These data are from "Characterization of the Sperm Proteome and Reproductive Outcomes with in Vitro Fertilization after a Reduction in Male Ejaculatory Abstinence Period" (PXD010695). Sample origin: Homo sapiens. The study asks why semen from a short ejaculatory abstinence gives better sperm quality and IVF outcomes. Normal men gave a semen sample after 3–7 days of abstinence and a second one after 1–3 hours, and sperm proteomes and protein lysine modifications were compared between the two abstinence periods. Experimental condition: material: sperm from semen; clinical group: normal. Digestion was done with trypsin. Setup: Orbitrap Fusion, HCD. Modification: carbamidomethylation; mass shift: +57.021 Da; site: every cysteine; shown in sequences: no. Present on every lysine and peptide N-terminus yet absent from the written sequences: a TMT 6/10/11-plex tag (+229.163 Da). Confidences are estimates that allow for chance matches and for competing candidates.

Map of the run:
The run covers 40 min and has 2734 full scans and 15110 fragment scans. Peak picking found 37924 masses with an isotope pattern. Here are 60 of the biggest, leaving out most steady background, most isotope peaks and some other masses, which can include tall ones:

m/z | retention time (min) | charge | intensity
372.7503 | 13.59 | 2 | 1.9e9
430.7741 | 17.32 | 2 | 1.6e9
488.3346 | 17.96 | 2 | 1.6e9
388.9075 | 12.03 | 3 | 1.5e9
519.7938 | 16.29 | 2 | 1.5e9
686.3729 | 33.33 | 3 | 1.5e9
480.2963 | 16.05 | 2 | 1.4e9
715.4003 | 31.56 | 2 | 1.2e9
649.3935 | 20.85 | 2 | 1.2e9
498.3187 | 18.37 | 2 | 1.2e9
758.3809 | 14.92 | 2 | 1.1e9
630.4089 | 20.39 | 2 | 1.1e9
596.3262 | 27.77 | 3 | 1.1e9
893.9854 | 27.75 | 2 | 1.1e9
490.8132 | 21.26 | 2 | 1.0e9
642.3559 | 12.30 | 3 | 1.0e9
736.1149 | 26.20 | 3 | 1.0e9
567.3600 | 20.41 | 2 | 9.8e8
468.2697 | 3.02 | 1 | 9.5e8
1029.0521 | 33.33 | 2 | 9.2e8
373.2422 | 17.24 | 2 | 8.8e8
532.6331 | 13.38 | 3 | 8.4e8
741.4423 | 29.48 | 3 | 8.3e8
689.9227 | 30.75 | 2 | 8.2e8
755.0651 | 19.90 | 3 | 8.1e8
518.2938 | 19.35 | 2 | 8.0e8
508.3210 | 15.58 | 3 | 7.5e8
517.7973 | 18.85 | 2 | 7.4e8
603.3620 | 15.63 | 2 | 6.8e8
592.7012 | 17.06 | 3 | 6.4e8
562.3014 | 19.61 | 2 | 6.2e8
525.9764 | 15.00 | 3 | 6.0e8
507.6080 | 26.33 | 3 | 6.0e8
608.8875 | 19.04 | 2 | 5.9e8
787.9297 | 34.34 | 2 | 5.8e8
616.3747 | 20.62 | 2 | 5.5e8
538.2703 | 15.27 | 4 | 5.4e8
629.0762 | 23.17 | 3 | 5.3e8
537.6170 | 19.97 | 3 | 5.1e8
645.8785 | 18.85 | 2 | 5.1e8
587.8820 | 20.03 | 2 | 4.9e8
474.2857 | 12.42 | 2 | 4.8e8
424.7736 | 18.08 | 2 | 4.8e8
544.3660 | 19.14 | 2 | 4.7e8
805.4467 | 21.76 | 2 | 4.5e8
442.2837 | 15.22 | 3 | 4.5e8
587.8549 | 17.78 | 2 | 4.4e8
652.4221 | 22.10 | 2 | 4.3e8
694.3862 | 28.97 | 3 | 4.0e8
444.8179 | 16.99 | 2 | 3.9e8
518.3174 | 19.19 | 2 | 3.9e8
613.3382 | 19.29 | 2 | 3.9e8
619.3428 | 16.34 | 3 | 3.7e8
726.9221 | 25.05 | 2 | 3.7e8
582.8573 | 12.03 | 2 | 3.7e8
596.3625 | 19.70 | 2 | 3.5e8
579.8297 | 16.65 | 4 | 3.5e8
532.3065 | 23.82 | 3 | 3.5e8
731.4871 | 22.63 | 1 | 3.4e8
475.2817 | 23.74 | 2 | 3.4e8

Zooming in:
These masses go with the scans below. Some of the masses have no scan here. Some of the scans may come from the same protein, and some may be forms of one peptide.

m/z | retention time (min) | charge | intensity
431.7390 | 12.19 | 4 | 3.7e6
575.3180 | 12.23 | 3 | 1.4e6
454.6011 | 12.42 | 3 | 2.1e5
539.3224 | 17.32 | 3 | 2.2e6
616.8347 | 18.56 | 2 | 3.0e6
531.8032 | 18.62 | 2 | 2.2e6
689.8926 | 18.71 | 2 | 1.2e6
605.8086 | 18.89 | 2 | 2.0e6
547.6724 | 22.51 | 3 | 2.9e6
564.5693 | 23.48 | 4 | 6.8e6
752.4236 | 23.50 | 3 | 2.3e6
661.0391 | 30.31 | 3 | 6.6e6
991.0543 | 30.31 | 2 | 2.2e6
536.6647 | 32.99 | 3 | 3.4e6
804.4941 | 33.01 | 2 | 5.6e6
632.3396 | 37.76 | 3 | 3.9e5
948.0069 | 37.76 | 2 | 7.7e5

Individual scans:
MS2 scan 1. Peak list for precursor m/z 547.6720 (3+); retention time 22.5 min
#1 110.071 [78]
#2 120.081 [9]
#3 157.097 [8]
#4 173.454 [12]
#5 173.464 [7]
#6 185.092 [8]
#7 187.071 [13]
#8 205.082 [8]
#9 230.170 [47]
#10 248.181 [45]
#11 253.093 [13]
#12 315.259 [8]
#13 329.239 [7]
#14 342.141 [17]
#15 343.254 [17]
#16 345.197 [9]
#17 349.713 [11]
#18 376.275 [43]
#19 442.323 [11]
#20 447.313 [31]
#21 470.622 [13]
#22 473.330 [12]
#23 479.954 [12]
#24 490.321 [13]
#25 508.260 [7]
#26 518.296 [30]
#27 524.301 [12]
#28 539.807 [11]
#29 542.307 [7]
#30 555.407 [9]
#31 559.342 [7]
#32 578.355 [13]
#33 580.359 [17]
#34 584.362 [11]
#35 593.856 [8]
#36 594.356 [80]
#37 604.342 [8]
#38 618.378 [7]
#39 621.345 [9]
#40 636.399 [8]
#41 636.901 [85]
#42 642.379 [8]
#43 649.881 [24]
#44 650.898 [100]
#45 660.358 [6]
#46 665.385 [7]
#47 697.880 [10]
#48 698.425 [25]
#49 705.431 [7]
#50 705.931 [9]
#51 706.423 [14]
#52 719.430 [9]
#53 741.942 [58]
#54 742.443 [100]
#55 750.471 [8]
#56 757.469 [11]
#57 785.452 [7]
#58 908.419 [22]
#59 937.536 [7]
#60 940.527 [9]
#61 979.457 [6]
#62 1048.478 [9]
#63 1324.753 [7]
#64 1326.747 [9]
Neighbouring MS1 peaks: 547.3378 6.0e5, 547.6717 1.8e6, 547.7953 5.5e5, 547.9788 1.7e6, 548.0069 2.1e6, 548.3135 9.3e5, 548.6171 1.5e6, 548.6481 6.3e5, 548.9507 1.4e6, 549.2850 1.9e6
Matched peaks: 376.275 [y1 +K] | 584.362 [y6 2+] | 649.881 [y7 2+ +M] | 343.254 [b1 +I] | 660.358 [b4 +MGE] | 315.259 [a1] | 120.081 [Imm-F] | 230.170 [tag ion]
Sequences that fit:
* IMGETFKK, probability 90%

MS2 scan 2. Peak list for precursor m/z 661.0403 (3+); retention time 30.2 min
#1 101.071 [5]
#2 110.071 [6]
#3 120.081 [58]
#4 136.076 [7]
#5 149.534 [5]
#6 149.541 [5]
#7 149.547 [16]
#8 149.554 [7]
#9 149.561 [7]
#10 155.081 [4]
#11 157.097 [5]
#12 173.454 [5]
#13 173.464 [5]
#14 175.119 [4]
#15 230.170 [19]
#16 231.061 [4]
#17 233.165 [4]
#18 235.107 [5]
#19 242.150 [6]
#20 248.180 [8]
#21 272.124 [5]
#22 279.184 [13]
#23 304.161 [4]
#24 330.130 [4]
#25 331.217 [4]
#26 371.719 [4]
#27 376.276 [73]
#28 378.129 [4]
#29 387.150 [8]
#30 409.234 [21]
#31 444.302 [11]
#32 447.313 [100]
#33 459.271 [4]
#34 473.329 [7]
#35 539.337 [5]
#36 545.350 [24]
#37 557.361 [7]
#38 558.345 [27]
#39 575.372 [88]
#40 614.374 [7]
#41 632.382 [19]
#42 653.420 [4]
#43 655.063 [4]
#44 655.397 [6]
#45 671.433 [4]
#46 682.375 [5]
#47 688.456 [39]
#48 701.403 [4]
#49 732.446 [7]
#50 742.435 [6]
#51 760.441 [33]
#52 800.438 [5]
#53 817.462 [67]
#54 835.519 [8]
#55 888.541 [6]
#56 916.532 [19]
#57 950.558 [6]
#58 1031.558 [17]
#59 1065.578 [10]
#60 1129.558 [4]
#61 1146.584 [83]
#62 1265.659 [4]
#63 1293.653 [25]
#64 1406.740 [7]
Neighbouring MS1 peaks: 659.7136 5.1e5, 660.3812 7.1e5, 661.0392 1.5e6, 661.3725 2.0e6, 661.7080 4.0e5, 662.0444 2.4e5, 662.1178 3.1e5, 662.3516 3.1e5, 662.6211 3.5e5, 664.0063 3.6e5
Matched peaks: 376.276 [y1 +K] | 447.313 [y2 +A] | 575.372 [y3 +Q] | 688.456 [y4 +L] | 835.519 [y5 +F] | 950.558 [y6 +D] | 1065.578 [y7 +D] | 331.217 [b1 +T] | 444.302 [b2 +L] | 545.350 [b3 +T] | 632.382 [b4 +S] | 760.441 [b5 +Q] | 817.462 [b6 +G] | 916.532 [b7 +V] | 1031.558 [b8 +D] | 1146.584 [b9 +D] | 1293.653 [b10 +F] | 1406.740 [b11 +L] | 557.361 [y3-H2O] | 558.345 [y3-NH3] | 671.433 [y4-NH3] | 614.374 [b4-H2O] | 742.435 [b5-H2O] | 800.438 [b6-NH3] | 1129.558 [b9-NH3] | 732.446 [a5] | 888.541 [a7] | 1265.659 [a10] | 157.097 [internal-GV] | 231.061 [internal-DD] | 242.150 [internal-LQ] | 272.124 [internal-GVD] | 330.130 [internal-VDD] | 378.129 [internal-DDF] | 387.150 [internal-GVDD] | 101.071 [Imm-Q] | 120.081 [Imm-F] | 230.170 [tag ion]
Sequences that fit:
* TLTSQGVDDFLQAK, probability 99%

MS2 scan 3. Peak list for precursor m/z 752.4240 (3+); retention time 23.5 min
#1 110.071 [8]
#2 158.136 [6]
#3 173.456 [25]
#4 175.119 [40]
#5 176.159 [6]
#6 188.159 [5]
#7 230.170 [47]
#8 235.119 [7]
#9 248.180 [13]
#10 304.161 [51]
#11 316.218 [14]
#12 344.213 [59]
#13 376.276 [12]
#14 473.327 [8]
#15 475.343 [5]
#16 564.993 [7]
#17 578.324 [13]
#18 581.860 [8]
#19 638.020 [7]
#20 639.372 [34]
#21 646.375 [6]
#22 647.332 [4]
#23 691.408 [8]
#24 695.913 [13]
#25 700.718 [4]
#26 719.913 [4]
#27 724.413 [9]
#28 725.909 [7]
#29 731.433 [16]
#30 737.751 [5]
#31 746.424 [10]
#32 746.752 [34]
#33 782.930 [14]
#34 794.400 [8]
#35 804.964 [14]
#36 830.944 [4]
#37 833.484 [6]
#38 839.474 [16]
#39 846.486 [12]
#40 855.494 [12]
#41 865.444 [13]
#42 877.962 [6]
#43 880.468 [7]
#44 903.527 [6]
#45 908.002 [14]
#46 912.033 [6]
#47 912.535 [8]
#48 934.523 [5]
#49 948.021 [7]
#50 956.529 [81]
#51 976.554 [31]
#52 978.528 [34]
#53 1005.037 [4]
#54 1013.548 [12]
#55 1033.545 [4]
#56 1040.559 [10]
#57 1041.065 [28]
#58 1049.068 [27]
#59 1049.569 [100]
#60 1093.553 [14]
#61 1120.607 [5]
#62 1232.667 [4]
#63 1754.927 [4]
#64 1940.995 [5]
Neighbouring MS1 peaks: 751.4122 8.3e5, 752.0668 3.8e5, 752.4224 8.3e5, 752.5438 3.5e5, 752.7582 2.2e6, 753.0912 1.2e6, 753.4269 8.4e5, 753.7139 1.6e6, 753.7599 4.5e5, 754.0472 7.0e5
Matched peaks: 175.119 [y1 +R] | 304.161 [y2 +E] | 647.332 [y5 +TLE] | 794.400 [y6 +F] | 865.444 [y7 +A] | 978.528 [y8 +L] | 1093.553 [y9 +D] | 725.909 [y10 2+ +K] | 782.930 [y11 2+ +N] | 839.474 [y12 2+ +L] | 908.002 [y13 2+ +H] | 956.529 [y14 2+ +P] | 638.020 [y14 3+] | 344.213 [b1 +N] | 578.324 [b3 +PH] | 691.408 [b4 +L] | 581.860 [b6 2+ +NK] | 639.372 [b7 2+ +D] | 695.913 [b8 2+ +L] | 731.433 [b9 2+ +A] | 804.964 [b10 2+ +F] | 855.494 [b11 2+ +T] | 912.033 [b12 2+ +L] | 976.554 [b13 2+ +E] | 948.021 [y14-NH3 2+] | 846.486 [b11-H2O 2+] | 903.527 [b12-NH3 2+] | 316.218 [a1] | 746.424 [precursor-H2O 3+] | 746.752 [precursor-NH3 3+] | 235.119 [internal-PH] | 110.071 [Imm-H] | 230.170 [tag ion] | 912.535 [b12 2+ 13C]
Sequences that fit:
* NPHLNKDLAFTLEER, probability 99%

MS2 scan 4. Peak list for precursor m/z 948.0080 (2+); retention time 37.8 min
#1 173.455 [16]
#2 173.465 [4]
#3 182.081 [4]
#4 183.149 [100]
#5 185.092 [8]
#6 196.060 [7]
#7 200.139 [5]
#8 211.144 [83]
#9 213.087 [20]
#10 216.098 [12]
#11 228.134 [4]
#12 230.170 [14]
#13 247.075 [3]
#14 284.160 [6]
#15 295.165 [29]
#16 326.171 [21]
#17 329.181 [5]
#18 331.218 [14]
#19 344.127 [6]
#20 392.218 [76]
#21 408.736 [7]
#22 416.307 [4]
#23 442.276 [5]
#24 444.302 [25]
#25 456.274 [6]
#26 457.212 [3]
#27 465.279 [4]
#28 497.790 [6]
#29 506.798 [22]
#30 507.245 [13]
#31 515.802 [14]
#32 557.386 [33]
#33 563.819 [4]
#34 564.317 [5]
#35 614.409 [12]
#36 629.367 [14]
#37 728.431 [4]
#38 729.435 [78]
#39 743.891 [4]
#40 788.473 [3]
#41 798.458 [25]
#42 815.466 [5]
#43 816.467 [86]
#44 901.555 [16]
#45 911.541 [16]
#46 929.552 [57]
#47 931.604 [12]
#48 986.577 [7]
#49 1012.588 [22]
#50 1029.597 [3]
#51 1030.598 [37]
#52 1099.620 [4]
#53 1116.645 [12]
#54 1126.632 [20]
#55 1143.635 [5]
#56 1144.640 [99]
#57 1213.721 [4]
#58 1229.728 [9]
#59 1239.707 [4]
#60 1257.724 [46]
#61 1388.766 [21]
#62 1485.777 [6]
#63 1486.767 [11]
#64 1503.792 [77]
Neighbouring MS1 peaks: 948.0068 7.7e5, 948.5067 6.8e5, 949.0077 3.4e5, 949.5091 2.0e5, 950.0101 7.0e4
Matched peaks: 182.081 [y1 +Y] | 295.165 [y2 +L] | 392.218 [y3 +P] | 507.245 [y4 +D] | 331.218 [b1 +T] | 444.302 [b2 +I] | 557.386 [b3 +L] | 614.409 [b4 +G] | 729.435 [b5 +D] | 816.467 [b6 +S] | 929.552 [b7 +I] | 1030.598 [b8 +T] | 1144.640 [b9 +N] | 1257.724 [b10 +I] | 1388.766 [b11 +M] | 1503.792 [b12 +D] | 798.458 [b6-H2O] | 911.541 [b7-H2O] | 1012.588 [b8-H2O] | 1126.632 [b9-H2O] | 1239.707 [b10-H2O] | 1485.777 [b12-H2O] | 1486.767 [b12-NH3] | 416.307 [a2] | 788.473 [a6] | 901.555 [a7] | 1116.645 [a9] | 1229.728 [a10] | 183.149 [internal-PL-CO] | 185.092 [internal-DP-CO] | 200.139 [internal-NI-CO] | 211.144 [internal-PL] | 213.087 [internal-DP] | 216.098 [internal-TN] | 228.134 [internal-NI] | 247.075 [internal-MD] | 326.171 [internal-DPL] | 329.181 [internal-ITN] | 344.127 [internal-MDP] | 457.212 [internal-IMDP] | 230.170 [tag ion]
Sequences that fit:
* TILGDSITNIMDPLY, probability 99%

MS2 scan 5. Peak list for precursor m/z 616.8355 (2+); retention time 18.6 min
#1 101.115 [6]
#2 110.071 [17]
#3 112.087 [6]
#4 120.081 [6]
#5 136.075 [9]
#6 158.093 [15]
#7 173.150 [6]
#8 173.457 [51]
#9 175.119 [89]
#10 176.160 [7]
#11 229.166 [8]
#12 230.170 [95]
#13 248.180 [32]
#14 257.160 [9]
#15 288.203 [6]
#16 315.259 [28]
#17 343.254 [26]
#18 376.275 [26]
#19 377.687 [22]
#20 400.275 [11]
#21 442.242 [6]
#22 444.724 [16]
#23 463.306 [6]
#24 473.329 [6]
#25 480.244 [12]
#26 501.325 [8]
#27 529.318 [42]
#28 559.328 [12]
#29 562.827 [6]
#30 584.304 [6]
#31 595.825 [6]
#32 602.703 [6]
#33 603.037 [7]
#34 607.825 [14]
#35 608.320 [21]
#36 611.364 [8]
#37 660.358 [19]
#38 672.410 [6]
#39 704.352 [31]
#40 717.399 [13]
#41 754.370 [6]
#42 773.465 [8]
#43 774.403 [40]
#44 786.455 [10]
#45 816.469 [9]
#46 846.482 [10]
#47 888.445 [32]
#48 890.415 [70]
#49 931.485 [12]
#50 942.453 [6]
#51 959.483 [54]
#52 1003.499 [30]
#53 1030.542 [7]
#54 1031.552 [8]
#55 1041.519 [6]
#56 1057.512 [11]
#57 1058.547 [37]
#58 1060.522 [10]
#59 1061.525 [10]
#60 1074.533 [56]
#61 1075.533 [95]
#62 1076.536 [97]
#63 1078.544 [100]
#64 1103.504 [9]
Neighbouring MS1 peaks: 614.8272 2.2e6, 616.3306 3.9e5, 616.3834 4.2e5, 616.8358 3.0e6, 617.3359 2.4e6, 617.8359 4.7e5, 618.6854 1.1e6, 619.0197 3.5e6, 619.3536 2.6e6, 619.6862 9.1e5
Matched peaks: 175.119 [y1 +R] | 704.352 [y6] | 890.415 [y8 +GE] | 343.254 [b1 +L] | 400.275 [b2 +G] | 529.318 [b3 +E] | 660.358 [b4 +M] | 774.403 [b5 +N] | 888.445 [b6 +N] | 959.483 [b7 +A] | 1058.547 [b8 +V] | 158.093 [y1-NH3] | 257.160 [y2-NH3] | 442.242 [y4-NH3] | 942.453 [b7-NH3] | 1041.519 [b8-NH3] | 315.259 [a1] | 501.325 [a3] | 931.485 [a7] | 607.825 [precursor-H2O 2+] | 608.320 [precursor-NH3 2+] | 112.087 [Imm-R-NH3] | 230.170 [tag ion]
Sequences that fit:
* LGEMNNAVR, probability 99%

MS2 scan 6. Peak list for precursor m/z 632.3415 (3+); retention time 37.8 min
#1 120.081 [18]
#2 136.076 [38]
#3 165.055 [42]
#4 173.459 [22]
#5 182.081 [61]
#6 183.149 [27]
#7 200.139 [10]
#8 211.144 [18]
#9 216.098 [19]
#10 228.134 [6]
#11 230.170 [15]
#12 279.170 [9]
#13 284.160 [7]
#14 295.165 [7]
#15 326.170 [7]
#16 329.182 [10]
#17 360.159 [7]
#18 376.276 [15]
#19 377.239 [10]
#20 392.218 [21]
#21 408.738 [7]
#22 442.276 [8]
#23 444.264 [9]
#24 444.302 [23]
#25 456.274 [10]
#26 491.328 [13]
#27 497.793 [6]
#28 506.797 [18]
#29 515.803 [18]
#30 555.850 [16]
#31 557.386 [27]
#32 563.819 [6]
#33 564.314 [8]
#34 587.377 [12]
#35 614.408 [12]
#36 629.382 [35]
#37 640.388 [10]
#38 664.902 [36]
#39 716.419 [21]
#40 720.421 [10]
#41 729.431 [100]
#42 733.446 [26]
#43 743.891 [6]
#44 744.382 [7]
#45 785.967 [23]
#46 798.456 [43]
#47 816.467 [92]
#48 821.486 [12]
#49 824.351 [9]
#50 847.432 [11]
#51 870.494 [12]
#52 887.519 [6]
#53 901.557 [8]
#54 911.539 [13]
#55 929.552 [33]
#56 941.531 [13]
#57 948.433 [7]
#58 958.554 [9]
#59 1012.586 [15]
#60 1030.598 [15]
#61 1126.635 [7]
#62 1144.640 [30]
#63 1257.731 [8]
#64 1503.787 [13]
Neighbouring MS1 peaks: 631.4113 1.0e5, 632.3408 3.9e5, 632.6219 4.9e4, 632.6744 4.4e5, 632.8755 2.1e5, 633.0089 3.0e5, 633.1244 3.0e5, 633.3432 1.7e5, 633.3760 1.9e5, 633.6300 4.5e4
The same neutral mass as scan 4, at another charge and at about the same time. The peaks in common include scan 4's b7, b8, b9, b10, b12, y1, y2 and y3.
Matched peaks: 182.081 [y1 +Y] | 295.165 [y2 +L] | 392.218 [y3 +P] | 444.302 [b2 +TI] | 557.386 [b3 +L] | 614.408 [b4 +G] | 729.431 [b5 +D] | 816.467 [b6 +S] | 929.552 [b7 +I] | 1030.598 [b8 +T] | 1144.640 [b9 +N] | 1257.731 [b10 +I] | 1503.787 [b12 +MD] | 798.456 [b6-H2O] | 911.539 [b7-H2O] | 1012.586 [b8-H2O] | 1126.635 [b9-H2O] | 901.557 [a7] | 183.149 [internal-PL-CO] | 200.139 [internal-NI-CO] | 211.144 [internal-PL] | 216.098 [internal-TN] | 228.134 [internal-NI] | 326.170 [internal-DPL] | 329.182 [internal-ITN] | 360.159 [internal-IMD] | 136.076 [Imm-Y] | 230.170 [tag ion]
Sequences that fit:
* TILGDSITNIMDPLY, probability 99%

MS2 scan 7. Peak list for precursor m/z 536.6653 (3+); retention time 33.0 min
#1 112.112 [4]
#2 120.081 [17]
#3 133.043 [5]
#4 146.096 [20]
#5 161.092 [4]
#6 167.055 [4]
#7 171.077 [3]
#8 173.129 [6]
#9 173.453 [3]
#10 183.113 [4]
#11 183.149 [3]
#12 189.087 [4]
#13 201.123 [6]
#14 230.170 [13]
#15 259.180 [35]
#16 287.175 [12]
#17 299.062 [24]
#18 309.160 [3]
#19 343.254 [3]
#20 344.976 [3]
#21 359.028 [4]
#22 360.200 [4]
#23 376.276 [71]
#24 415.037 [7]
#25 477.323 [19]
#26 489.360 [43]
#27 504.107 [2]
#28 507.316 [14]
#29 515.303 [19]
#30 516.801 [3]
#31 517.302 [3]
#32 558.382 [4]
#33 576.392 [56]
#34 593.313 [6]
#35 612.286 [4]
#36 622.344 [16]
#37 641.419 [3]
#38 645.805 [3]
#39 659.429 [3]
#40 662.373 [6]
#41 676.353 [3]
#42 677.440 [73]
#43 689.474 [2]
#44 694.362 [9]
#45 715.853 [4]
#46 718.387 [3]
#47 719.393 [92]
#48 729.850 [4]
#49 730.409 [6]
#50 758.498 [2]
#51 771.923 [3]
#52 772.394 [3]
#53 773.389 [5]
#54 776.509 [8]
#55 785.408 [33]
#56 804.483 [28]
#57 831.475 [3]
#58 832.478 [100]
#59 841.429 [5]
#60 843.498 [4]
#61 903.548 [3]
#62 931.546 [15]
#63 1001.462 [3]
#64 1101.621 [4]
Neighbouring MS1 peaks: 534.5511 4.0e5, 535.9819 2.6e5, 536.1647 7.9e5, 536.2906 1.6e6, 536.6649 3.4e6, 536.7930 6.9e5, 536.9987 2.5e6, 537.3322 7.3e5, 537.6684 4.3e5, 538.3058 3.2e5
Matched peaks: 376.276 [y1 +K] | 489.360 [y2 +L] | 576.392 [y3 +S] | 677.440 [y4 +T] | 776.509 [y5 +V] | 343.254 [b1 +I] | 515.303 [b3 +GD] | 662.373 [b4 +F] | 719.393 [b5 +G] | 832.478 [b6 +L] | 931.546 [b7 +V] | 558.382 [y3-H2O] | 659.429 [y4-H2O] | 758.498 [y5-H2O] | 1101.621 [b9-H2O] | 804.483 [a6] | 903.548 [a7] | 161.092 [internal-TS-CO] | 171.077 [internal-TS-H2O] | 173.129 [internal-VT-CO] | 183.113 [internal-VT-H2O] | 189.087 [internal-TS] | 201.123 [internal-VT] | 120.081 [Imm-F] | 230.170 [tag ion]
Sequences that fit:
* IGDFGLVTSLK, probability 99%

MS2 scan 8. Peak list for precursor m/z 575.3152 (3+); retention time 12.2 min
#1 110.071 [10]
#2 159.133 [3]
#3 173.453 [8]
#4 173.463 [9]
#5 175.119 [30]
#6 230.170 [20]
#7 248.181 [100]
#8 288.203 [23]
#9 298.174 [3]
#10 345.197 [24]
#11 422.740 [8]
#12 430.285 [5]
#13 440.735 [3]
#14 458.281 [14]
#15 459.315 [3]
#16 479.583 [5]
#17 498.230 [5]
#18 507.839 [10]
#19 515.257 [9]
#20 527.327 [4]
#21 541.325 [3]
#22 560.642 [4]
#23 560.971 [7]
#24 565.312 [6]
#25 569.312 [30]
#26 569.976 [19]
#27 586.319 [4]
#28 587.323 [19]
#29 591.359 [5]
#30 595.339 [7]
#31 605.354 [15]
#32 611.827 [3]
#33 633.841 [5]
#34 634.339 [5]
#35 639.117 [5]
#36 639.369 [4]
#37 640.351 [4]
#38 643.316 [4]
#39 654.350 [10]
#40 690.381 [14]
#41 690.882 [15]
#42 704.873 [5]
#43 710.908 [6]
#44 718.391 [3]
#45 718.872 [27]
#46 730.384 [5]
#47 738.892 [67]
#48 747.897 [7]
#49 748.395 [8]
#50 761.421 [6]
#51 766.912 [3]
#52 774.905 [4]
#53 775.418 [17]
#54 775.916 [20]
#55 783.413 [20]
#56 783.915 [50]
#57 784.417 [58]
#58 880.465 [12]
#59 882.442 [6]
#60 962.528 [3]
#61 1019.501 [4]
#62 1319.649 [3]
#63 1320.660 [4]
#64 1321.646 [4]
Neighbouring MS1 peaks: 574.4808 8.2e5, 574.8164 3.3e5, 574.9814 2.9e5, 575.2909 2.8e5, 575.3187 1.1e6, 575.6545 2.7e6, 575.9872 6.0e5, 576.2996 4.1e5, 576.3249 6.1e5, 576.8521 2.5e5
Matched peaks: 175.119 [y1 +R] | 288.203 [y2 +L] | 783.413 [y6] | 880.465 [y7 +P] | 440.735 [y7 2+] | 569.312 [y9 2+ +TR] | 633.841 [y10 2+ +E] | 690.381 [y11 2+ +L] | 345.197 [b1 +D] | 458.281 [b2 +L] | 587.323 [b3 +E] | 422.740 [b5 2+ +TR] | 654.350 [b9 2+] | 718.872 [b10 2+ +E] | 775.418 [b11 2+ +L] | 430.285 [a2] | 110.071 [Imm-H] | 230.170 [tag ion] | 634.339 [y10 2+ 13C] | 690.882 [y11 2+ 13C] | 775.916 [b11 2+ 13C]
Sequences that fit:
* DLETRPTQHELR, probability 99%

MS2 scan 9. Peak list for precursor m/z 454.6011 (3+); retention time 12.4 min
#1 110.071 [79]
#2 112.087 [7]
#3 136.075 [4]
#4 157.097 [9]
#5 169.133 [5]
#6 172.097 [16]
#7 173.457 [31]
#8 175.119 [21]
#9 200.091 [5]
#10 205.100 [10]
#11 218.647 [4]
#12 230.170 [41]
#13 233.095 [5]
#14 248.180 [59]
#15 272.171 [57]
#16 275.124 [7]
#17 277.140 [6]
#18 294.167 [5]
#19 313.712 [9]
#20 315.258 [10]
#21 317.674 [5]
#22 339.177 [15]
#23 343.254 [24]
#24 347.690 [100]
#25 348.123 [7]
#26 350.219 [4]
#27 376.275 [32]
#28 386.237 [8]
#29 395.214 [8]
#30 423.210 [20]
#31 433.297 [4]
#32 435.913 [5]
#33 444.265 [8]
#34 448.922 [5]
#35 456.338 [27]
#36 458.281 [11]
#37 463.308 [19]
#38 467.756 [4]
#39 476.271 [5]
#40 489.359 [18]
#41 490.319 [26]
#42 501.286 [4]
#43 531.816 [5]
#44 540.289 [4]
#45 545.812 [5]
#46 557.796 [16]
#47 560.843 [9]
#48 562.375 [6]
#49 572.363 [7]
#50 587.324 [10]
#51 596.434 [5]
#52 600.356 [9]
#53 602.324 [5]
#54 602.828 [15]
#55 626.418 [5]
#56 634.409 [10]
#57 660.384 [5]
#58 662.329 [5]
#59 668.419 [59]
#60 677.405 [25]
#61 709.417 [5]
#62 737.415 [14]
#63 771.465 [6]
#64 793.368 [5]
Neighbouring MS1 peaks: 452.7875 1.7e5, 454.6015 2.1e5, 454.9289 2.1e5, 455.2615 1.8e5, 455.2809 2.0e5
Matched peaks: 175.119 [y1 +R] | 272.171 [y2 +P] | 347.690 [y5 2+ +HRE] | 343.254 [b1 +I] | 456.338 [b2 +L] | 668.419 [b4 +PD] | 545.812 [b7 2+ +HRE] | 540.289 [y4-NH3] | 339.177 [y5-NH3 2+] | 315.258 [a1] | 448.922 [precursor-NH3 3+] | 294.167 [internal-HR] | 423.210 [internal-HRE] | 110.071 [Imm-H] | 112.087 [Imm-R-NH3] | 230.170 [tag ion]
Sequences that fit:
* ILPDHREPR, probability 60%

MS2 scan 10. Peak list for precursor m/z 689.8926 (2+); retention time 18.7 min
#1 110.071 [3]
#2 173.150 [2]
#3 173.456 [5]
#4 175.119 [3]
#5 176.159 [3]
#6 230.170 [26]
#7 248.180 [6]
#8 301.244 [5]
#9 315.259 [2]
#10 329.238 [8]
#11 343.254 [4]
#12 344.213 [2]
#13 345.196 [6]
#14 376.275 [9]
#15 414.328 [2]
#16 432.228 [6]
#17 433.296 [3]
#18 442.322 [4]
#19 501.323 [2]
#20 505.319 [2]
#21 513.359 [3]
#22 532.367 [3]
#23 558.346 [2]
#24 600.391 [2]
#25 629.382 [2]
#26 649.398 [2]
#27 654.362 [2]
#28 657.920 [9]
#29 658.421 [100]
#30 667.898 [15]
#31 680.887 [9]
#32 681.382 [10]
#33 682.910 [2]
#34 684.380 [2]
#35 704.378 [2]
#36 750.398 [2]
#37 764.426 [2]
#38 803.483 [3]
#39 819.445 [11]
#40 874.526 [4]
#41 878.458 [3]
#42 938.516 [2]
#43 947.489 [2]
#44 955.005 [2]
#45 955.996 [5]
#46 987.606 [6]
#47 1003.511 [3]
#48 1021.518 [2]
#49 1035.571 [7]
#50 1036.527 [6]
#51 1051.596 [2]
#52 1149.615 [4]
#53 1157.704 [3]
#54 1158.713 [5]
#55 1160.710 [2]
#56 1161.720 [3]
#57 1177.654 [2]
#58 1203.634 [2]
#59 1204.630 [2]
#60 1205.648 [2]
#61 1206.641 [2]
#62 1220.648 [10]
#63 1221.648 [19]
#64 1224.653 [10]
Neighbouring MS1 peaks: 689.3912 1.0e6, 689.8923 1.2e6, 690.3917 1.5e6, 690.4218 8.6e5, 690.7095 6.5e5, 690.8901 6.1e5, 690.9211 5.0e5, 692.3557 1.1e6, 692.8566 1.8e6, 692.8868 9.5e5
Matched peaks: 376.275 [y1 +K] | 505.319 [y2 +E] | 750.398 [y4 +NM] | 878.458 [y6 +GA] | 1036.527 [y8 +GT] | 343.254 [b1 +L] | 501.323 [b3 +GT] | 558.346 [b4 +G] | 629.382 [b5 +A] | 1003.511 [b8 +NME] | 315.259 [a1] | 680.887 [precursor-H2O 2+] | 681.382 [precursor-NH3 2+] | 230.170 [tag ion]
Sequences that fit:
* LGTGANMEK, probability 90%

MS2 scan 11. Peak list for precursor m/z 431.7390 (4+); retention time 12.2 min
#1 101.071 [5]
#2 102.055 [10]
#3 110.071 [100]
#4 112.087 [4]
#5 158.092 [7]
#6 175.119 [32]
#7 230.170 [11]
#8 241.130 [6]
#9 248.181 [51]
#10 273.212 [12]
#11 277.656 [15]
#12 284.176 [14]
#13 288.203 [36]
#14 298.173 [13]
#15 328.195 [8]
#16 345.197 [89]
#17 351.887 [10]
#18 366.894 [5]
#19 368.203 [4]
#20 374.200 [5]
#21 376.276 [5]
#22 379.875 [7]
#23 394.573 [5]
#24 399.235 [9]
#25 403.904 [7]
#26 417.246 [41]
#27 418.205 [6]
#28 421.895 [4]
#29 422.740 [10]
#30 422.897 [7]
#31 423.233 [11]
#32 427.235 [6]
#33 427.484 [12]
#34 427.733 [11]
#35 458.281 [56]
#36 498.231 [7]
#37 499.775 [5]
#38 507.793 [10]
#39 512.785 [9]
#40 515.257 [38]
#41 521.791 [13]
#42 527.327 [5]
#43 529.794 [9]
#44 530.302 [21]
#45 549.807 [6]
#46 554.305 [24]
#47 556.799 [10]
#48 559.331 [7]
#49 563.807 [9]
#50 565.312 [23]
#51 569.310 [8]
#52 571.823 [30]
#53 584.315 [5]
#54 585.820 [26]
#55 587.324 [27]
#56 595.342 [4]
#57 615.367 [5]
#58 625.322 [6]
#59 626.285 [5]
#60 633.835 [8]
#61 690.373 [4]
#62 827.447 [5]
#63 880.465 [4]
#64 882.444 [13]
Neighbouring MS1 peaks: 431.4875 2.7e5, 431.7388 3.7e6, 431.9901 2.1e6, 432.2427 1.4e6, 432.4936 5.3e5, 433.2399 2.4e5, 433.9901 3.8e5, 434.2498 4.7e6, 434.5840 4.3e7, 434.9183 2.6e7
Same neutral mass as scan 8, in a different charge state and at about the same time. The peaks in common include that scan's b3, b5 2+, y1, y2, y7, y9 2+, y10 2+ and y11 2+.
Matched peaks: 175.119 [y1 +R] | 288.203 [y2 +L] | 417.246 [y3 +E] | 554.305 [y4 +H] | 277.656 [y4 2+] | 880.465 [y7 +PTQ] | 569.310 [y9 2+ +TR] | 379.875 [y9 3+] | 633.835 [y10 2+ +E] | 690.373 [y11 2+ +L] | 345.197 [b1 +D] | 458.281 [b2 +L] | 587.324 [b3 +E] | 422.740 [b5 2+ +TR] | 521.791 [b7 2+ +PT] | 585.820 [b8 2+ +Q] | 158.092 [y1-NH3] | 399.235 [y3-H2O] | 625.322 [y10-NH3 2+] | 827.447 [b5-NH3] | 512.785 [b7-H2O 2+] | 559.331 [a3] | 427.235 [precursor-H2O 4+] | 427.484 [precursor-NH3 4+] | 101.071 [Imm-Q] | 102.055 [Imm-E] | 110.071 [Imm-H] | 112.087 [Imm-R-NH3] | 230.170 [tag ion] | 427.733 [precursor-NH3 4+ 13C]
Sequences that fit:
* DLETRPTQHELR, probability 99%

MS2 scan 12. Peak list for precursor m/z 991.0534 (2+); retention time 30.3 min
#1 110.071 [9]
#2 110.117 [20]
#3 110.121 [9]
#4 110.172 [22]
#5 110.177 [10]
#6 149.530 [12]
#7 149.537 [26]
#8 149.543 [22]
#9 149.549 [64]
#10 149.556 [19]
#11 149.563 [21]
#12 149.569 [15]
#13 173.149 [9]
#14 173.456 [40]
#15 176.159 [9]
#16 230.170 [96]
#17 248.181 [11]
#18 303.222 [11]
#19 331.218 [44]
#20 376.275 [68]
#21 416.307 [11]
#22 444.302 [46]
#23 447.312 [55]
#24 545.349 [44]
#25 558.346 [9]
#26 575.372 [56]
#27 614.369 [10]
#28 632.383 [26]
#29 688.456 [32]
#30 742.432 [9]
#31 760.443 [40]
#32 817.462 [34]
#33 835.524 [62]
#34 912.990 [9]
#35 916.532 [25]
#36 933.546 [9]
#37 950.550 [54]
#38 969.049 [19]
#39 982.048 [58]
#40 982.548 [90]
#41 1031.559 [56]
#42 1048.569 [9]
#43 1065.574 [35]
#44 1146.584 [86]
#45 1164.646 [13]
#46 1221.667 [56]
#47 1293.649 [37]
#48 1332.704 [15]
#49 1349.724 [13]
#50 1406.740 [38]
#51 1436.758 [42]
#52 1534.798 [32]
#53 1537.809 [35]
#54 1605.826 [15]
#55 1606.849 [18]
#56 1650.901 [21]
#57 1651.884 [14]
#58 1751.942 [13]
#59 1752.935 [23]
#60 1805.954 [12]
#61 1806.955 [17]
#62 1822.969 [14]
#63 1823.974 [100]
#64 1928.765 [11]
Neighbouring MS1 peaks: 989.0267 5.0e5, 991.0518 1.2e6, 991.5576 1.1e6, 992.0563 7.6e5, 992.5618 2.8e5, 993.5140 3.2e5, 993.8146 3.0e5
The same neutral mass as scan 2, in a different charge state and at about the same time. Recurring here: that scan's b11, y1, y2, y3, y4, y5, y6 and y7.
Matched peaks: 376.275 [y1 +K] | 447.312 [y2 +A] | 575.372 [y3 +Q] | 688.456 [y4 +L] | 835.524 [y5 +F] | 950.550 [y6 +D] | 1065.574 [y7 +D] | 1164.646 [y8 +V] | 1221.667 [y9 +G] | 1349.724 [y10 +Q] | 1436.758 [y11 +S] | 1537.809 [y12 +T] | 1650.901 [y13 +L] | 331.218 [b1 +T] | 444.302 [b2 +L] | 545.349 [b3 +T] | 632.383 [b4 +S] | 760.443 [b5 +Q] | 817.462 [b6 +G] | 916.532 [b7 +V] | 1031.559 [b8 +D] | 1146.584 [b9 +D] | 1293.649 [b10 +F] | 1406.740 [b11 +L] | 1534.798 [b12 +Q] | 1605.826 [b13 +A] | 558.346 [y3-NH3] | 1332.704 [y10-NH3] | 614.369 [b4-H2O] | 742.432 [b5-H2O] | 303.222 [a1] | 416.307 [a2] | 982.048 [precursor-H2O 2+] | 982.548 [precursor-NH3 2+] | 230.170 [tag ion]
Sequences that fit:
* TLTSQGVDDFLQAK, probability 99%

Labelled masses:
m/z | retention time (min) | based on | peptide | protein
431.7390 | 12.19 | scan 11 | DLETRPTQHELR | CEP70
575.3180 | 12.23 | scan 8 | DLETRPTQHELR | CEP70
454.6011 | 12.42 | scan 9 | ILPDHREPR (uncertain) | CYP4F8, if the peptide is right
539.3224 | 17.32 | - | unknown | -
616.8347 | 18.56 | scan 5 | LGEMNNAVR | CEP70
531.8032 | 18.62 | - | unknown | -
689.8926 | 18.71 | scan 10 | LGTGANMEK | HECTD4
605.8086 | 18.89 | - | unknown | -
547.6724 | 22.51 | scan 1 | IMGETFKK | HECTD4
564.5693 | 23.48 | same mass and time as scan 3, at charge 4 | NPHLNKDLAFTLEER | ME1
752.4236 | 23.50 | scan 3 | NPHLNKDLAFTLEER | ME1
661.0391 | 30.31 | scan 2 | TLTSQGVDDFLQAK | CYP4F8
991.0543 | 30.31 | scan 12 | TLTSQGVDDFLQAK | CYP4F8
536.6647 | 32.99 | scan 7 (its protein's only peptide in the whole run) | IGDFGLVTSLK | EIF2AK2 (rests on one peptide)
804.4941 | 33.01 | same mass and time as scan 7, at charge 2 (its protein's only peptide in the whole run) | IGDFGLVTSLK | EIF2AK2 (rests on one peptide)
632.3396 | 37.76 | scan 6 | TILGDSITNIMDPLY | STYXL1
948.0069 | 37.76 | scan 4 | TILGDSITNIMDPLY | STYXL1

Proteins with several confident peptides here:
- Scans 1 and 10: 2 peptides of Probable E3 ubiquitin-protein ligase HECTD4 (HECTD4, Q9Y4D8). These scans cover residues 943-950 and 1559-1567 of its 3996 residues.
- Scans 5, 8 and 11: 2 peptides of Centrosomal protein of 70 kDa (CEP70, Q8NHQ1). These scans cover residues 286-297 and 496-504 of its 597 residues.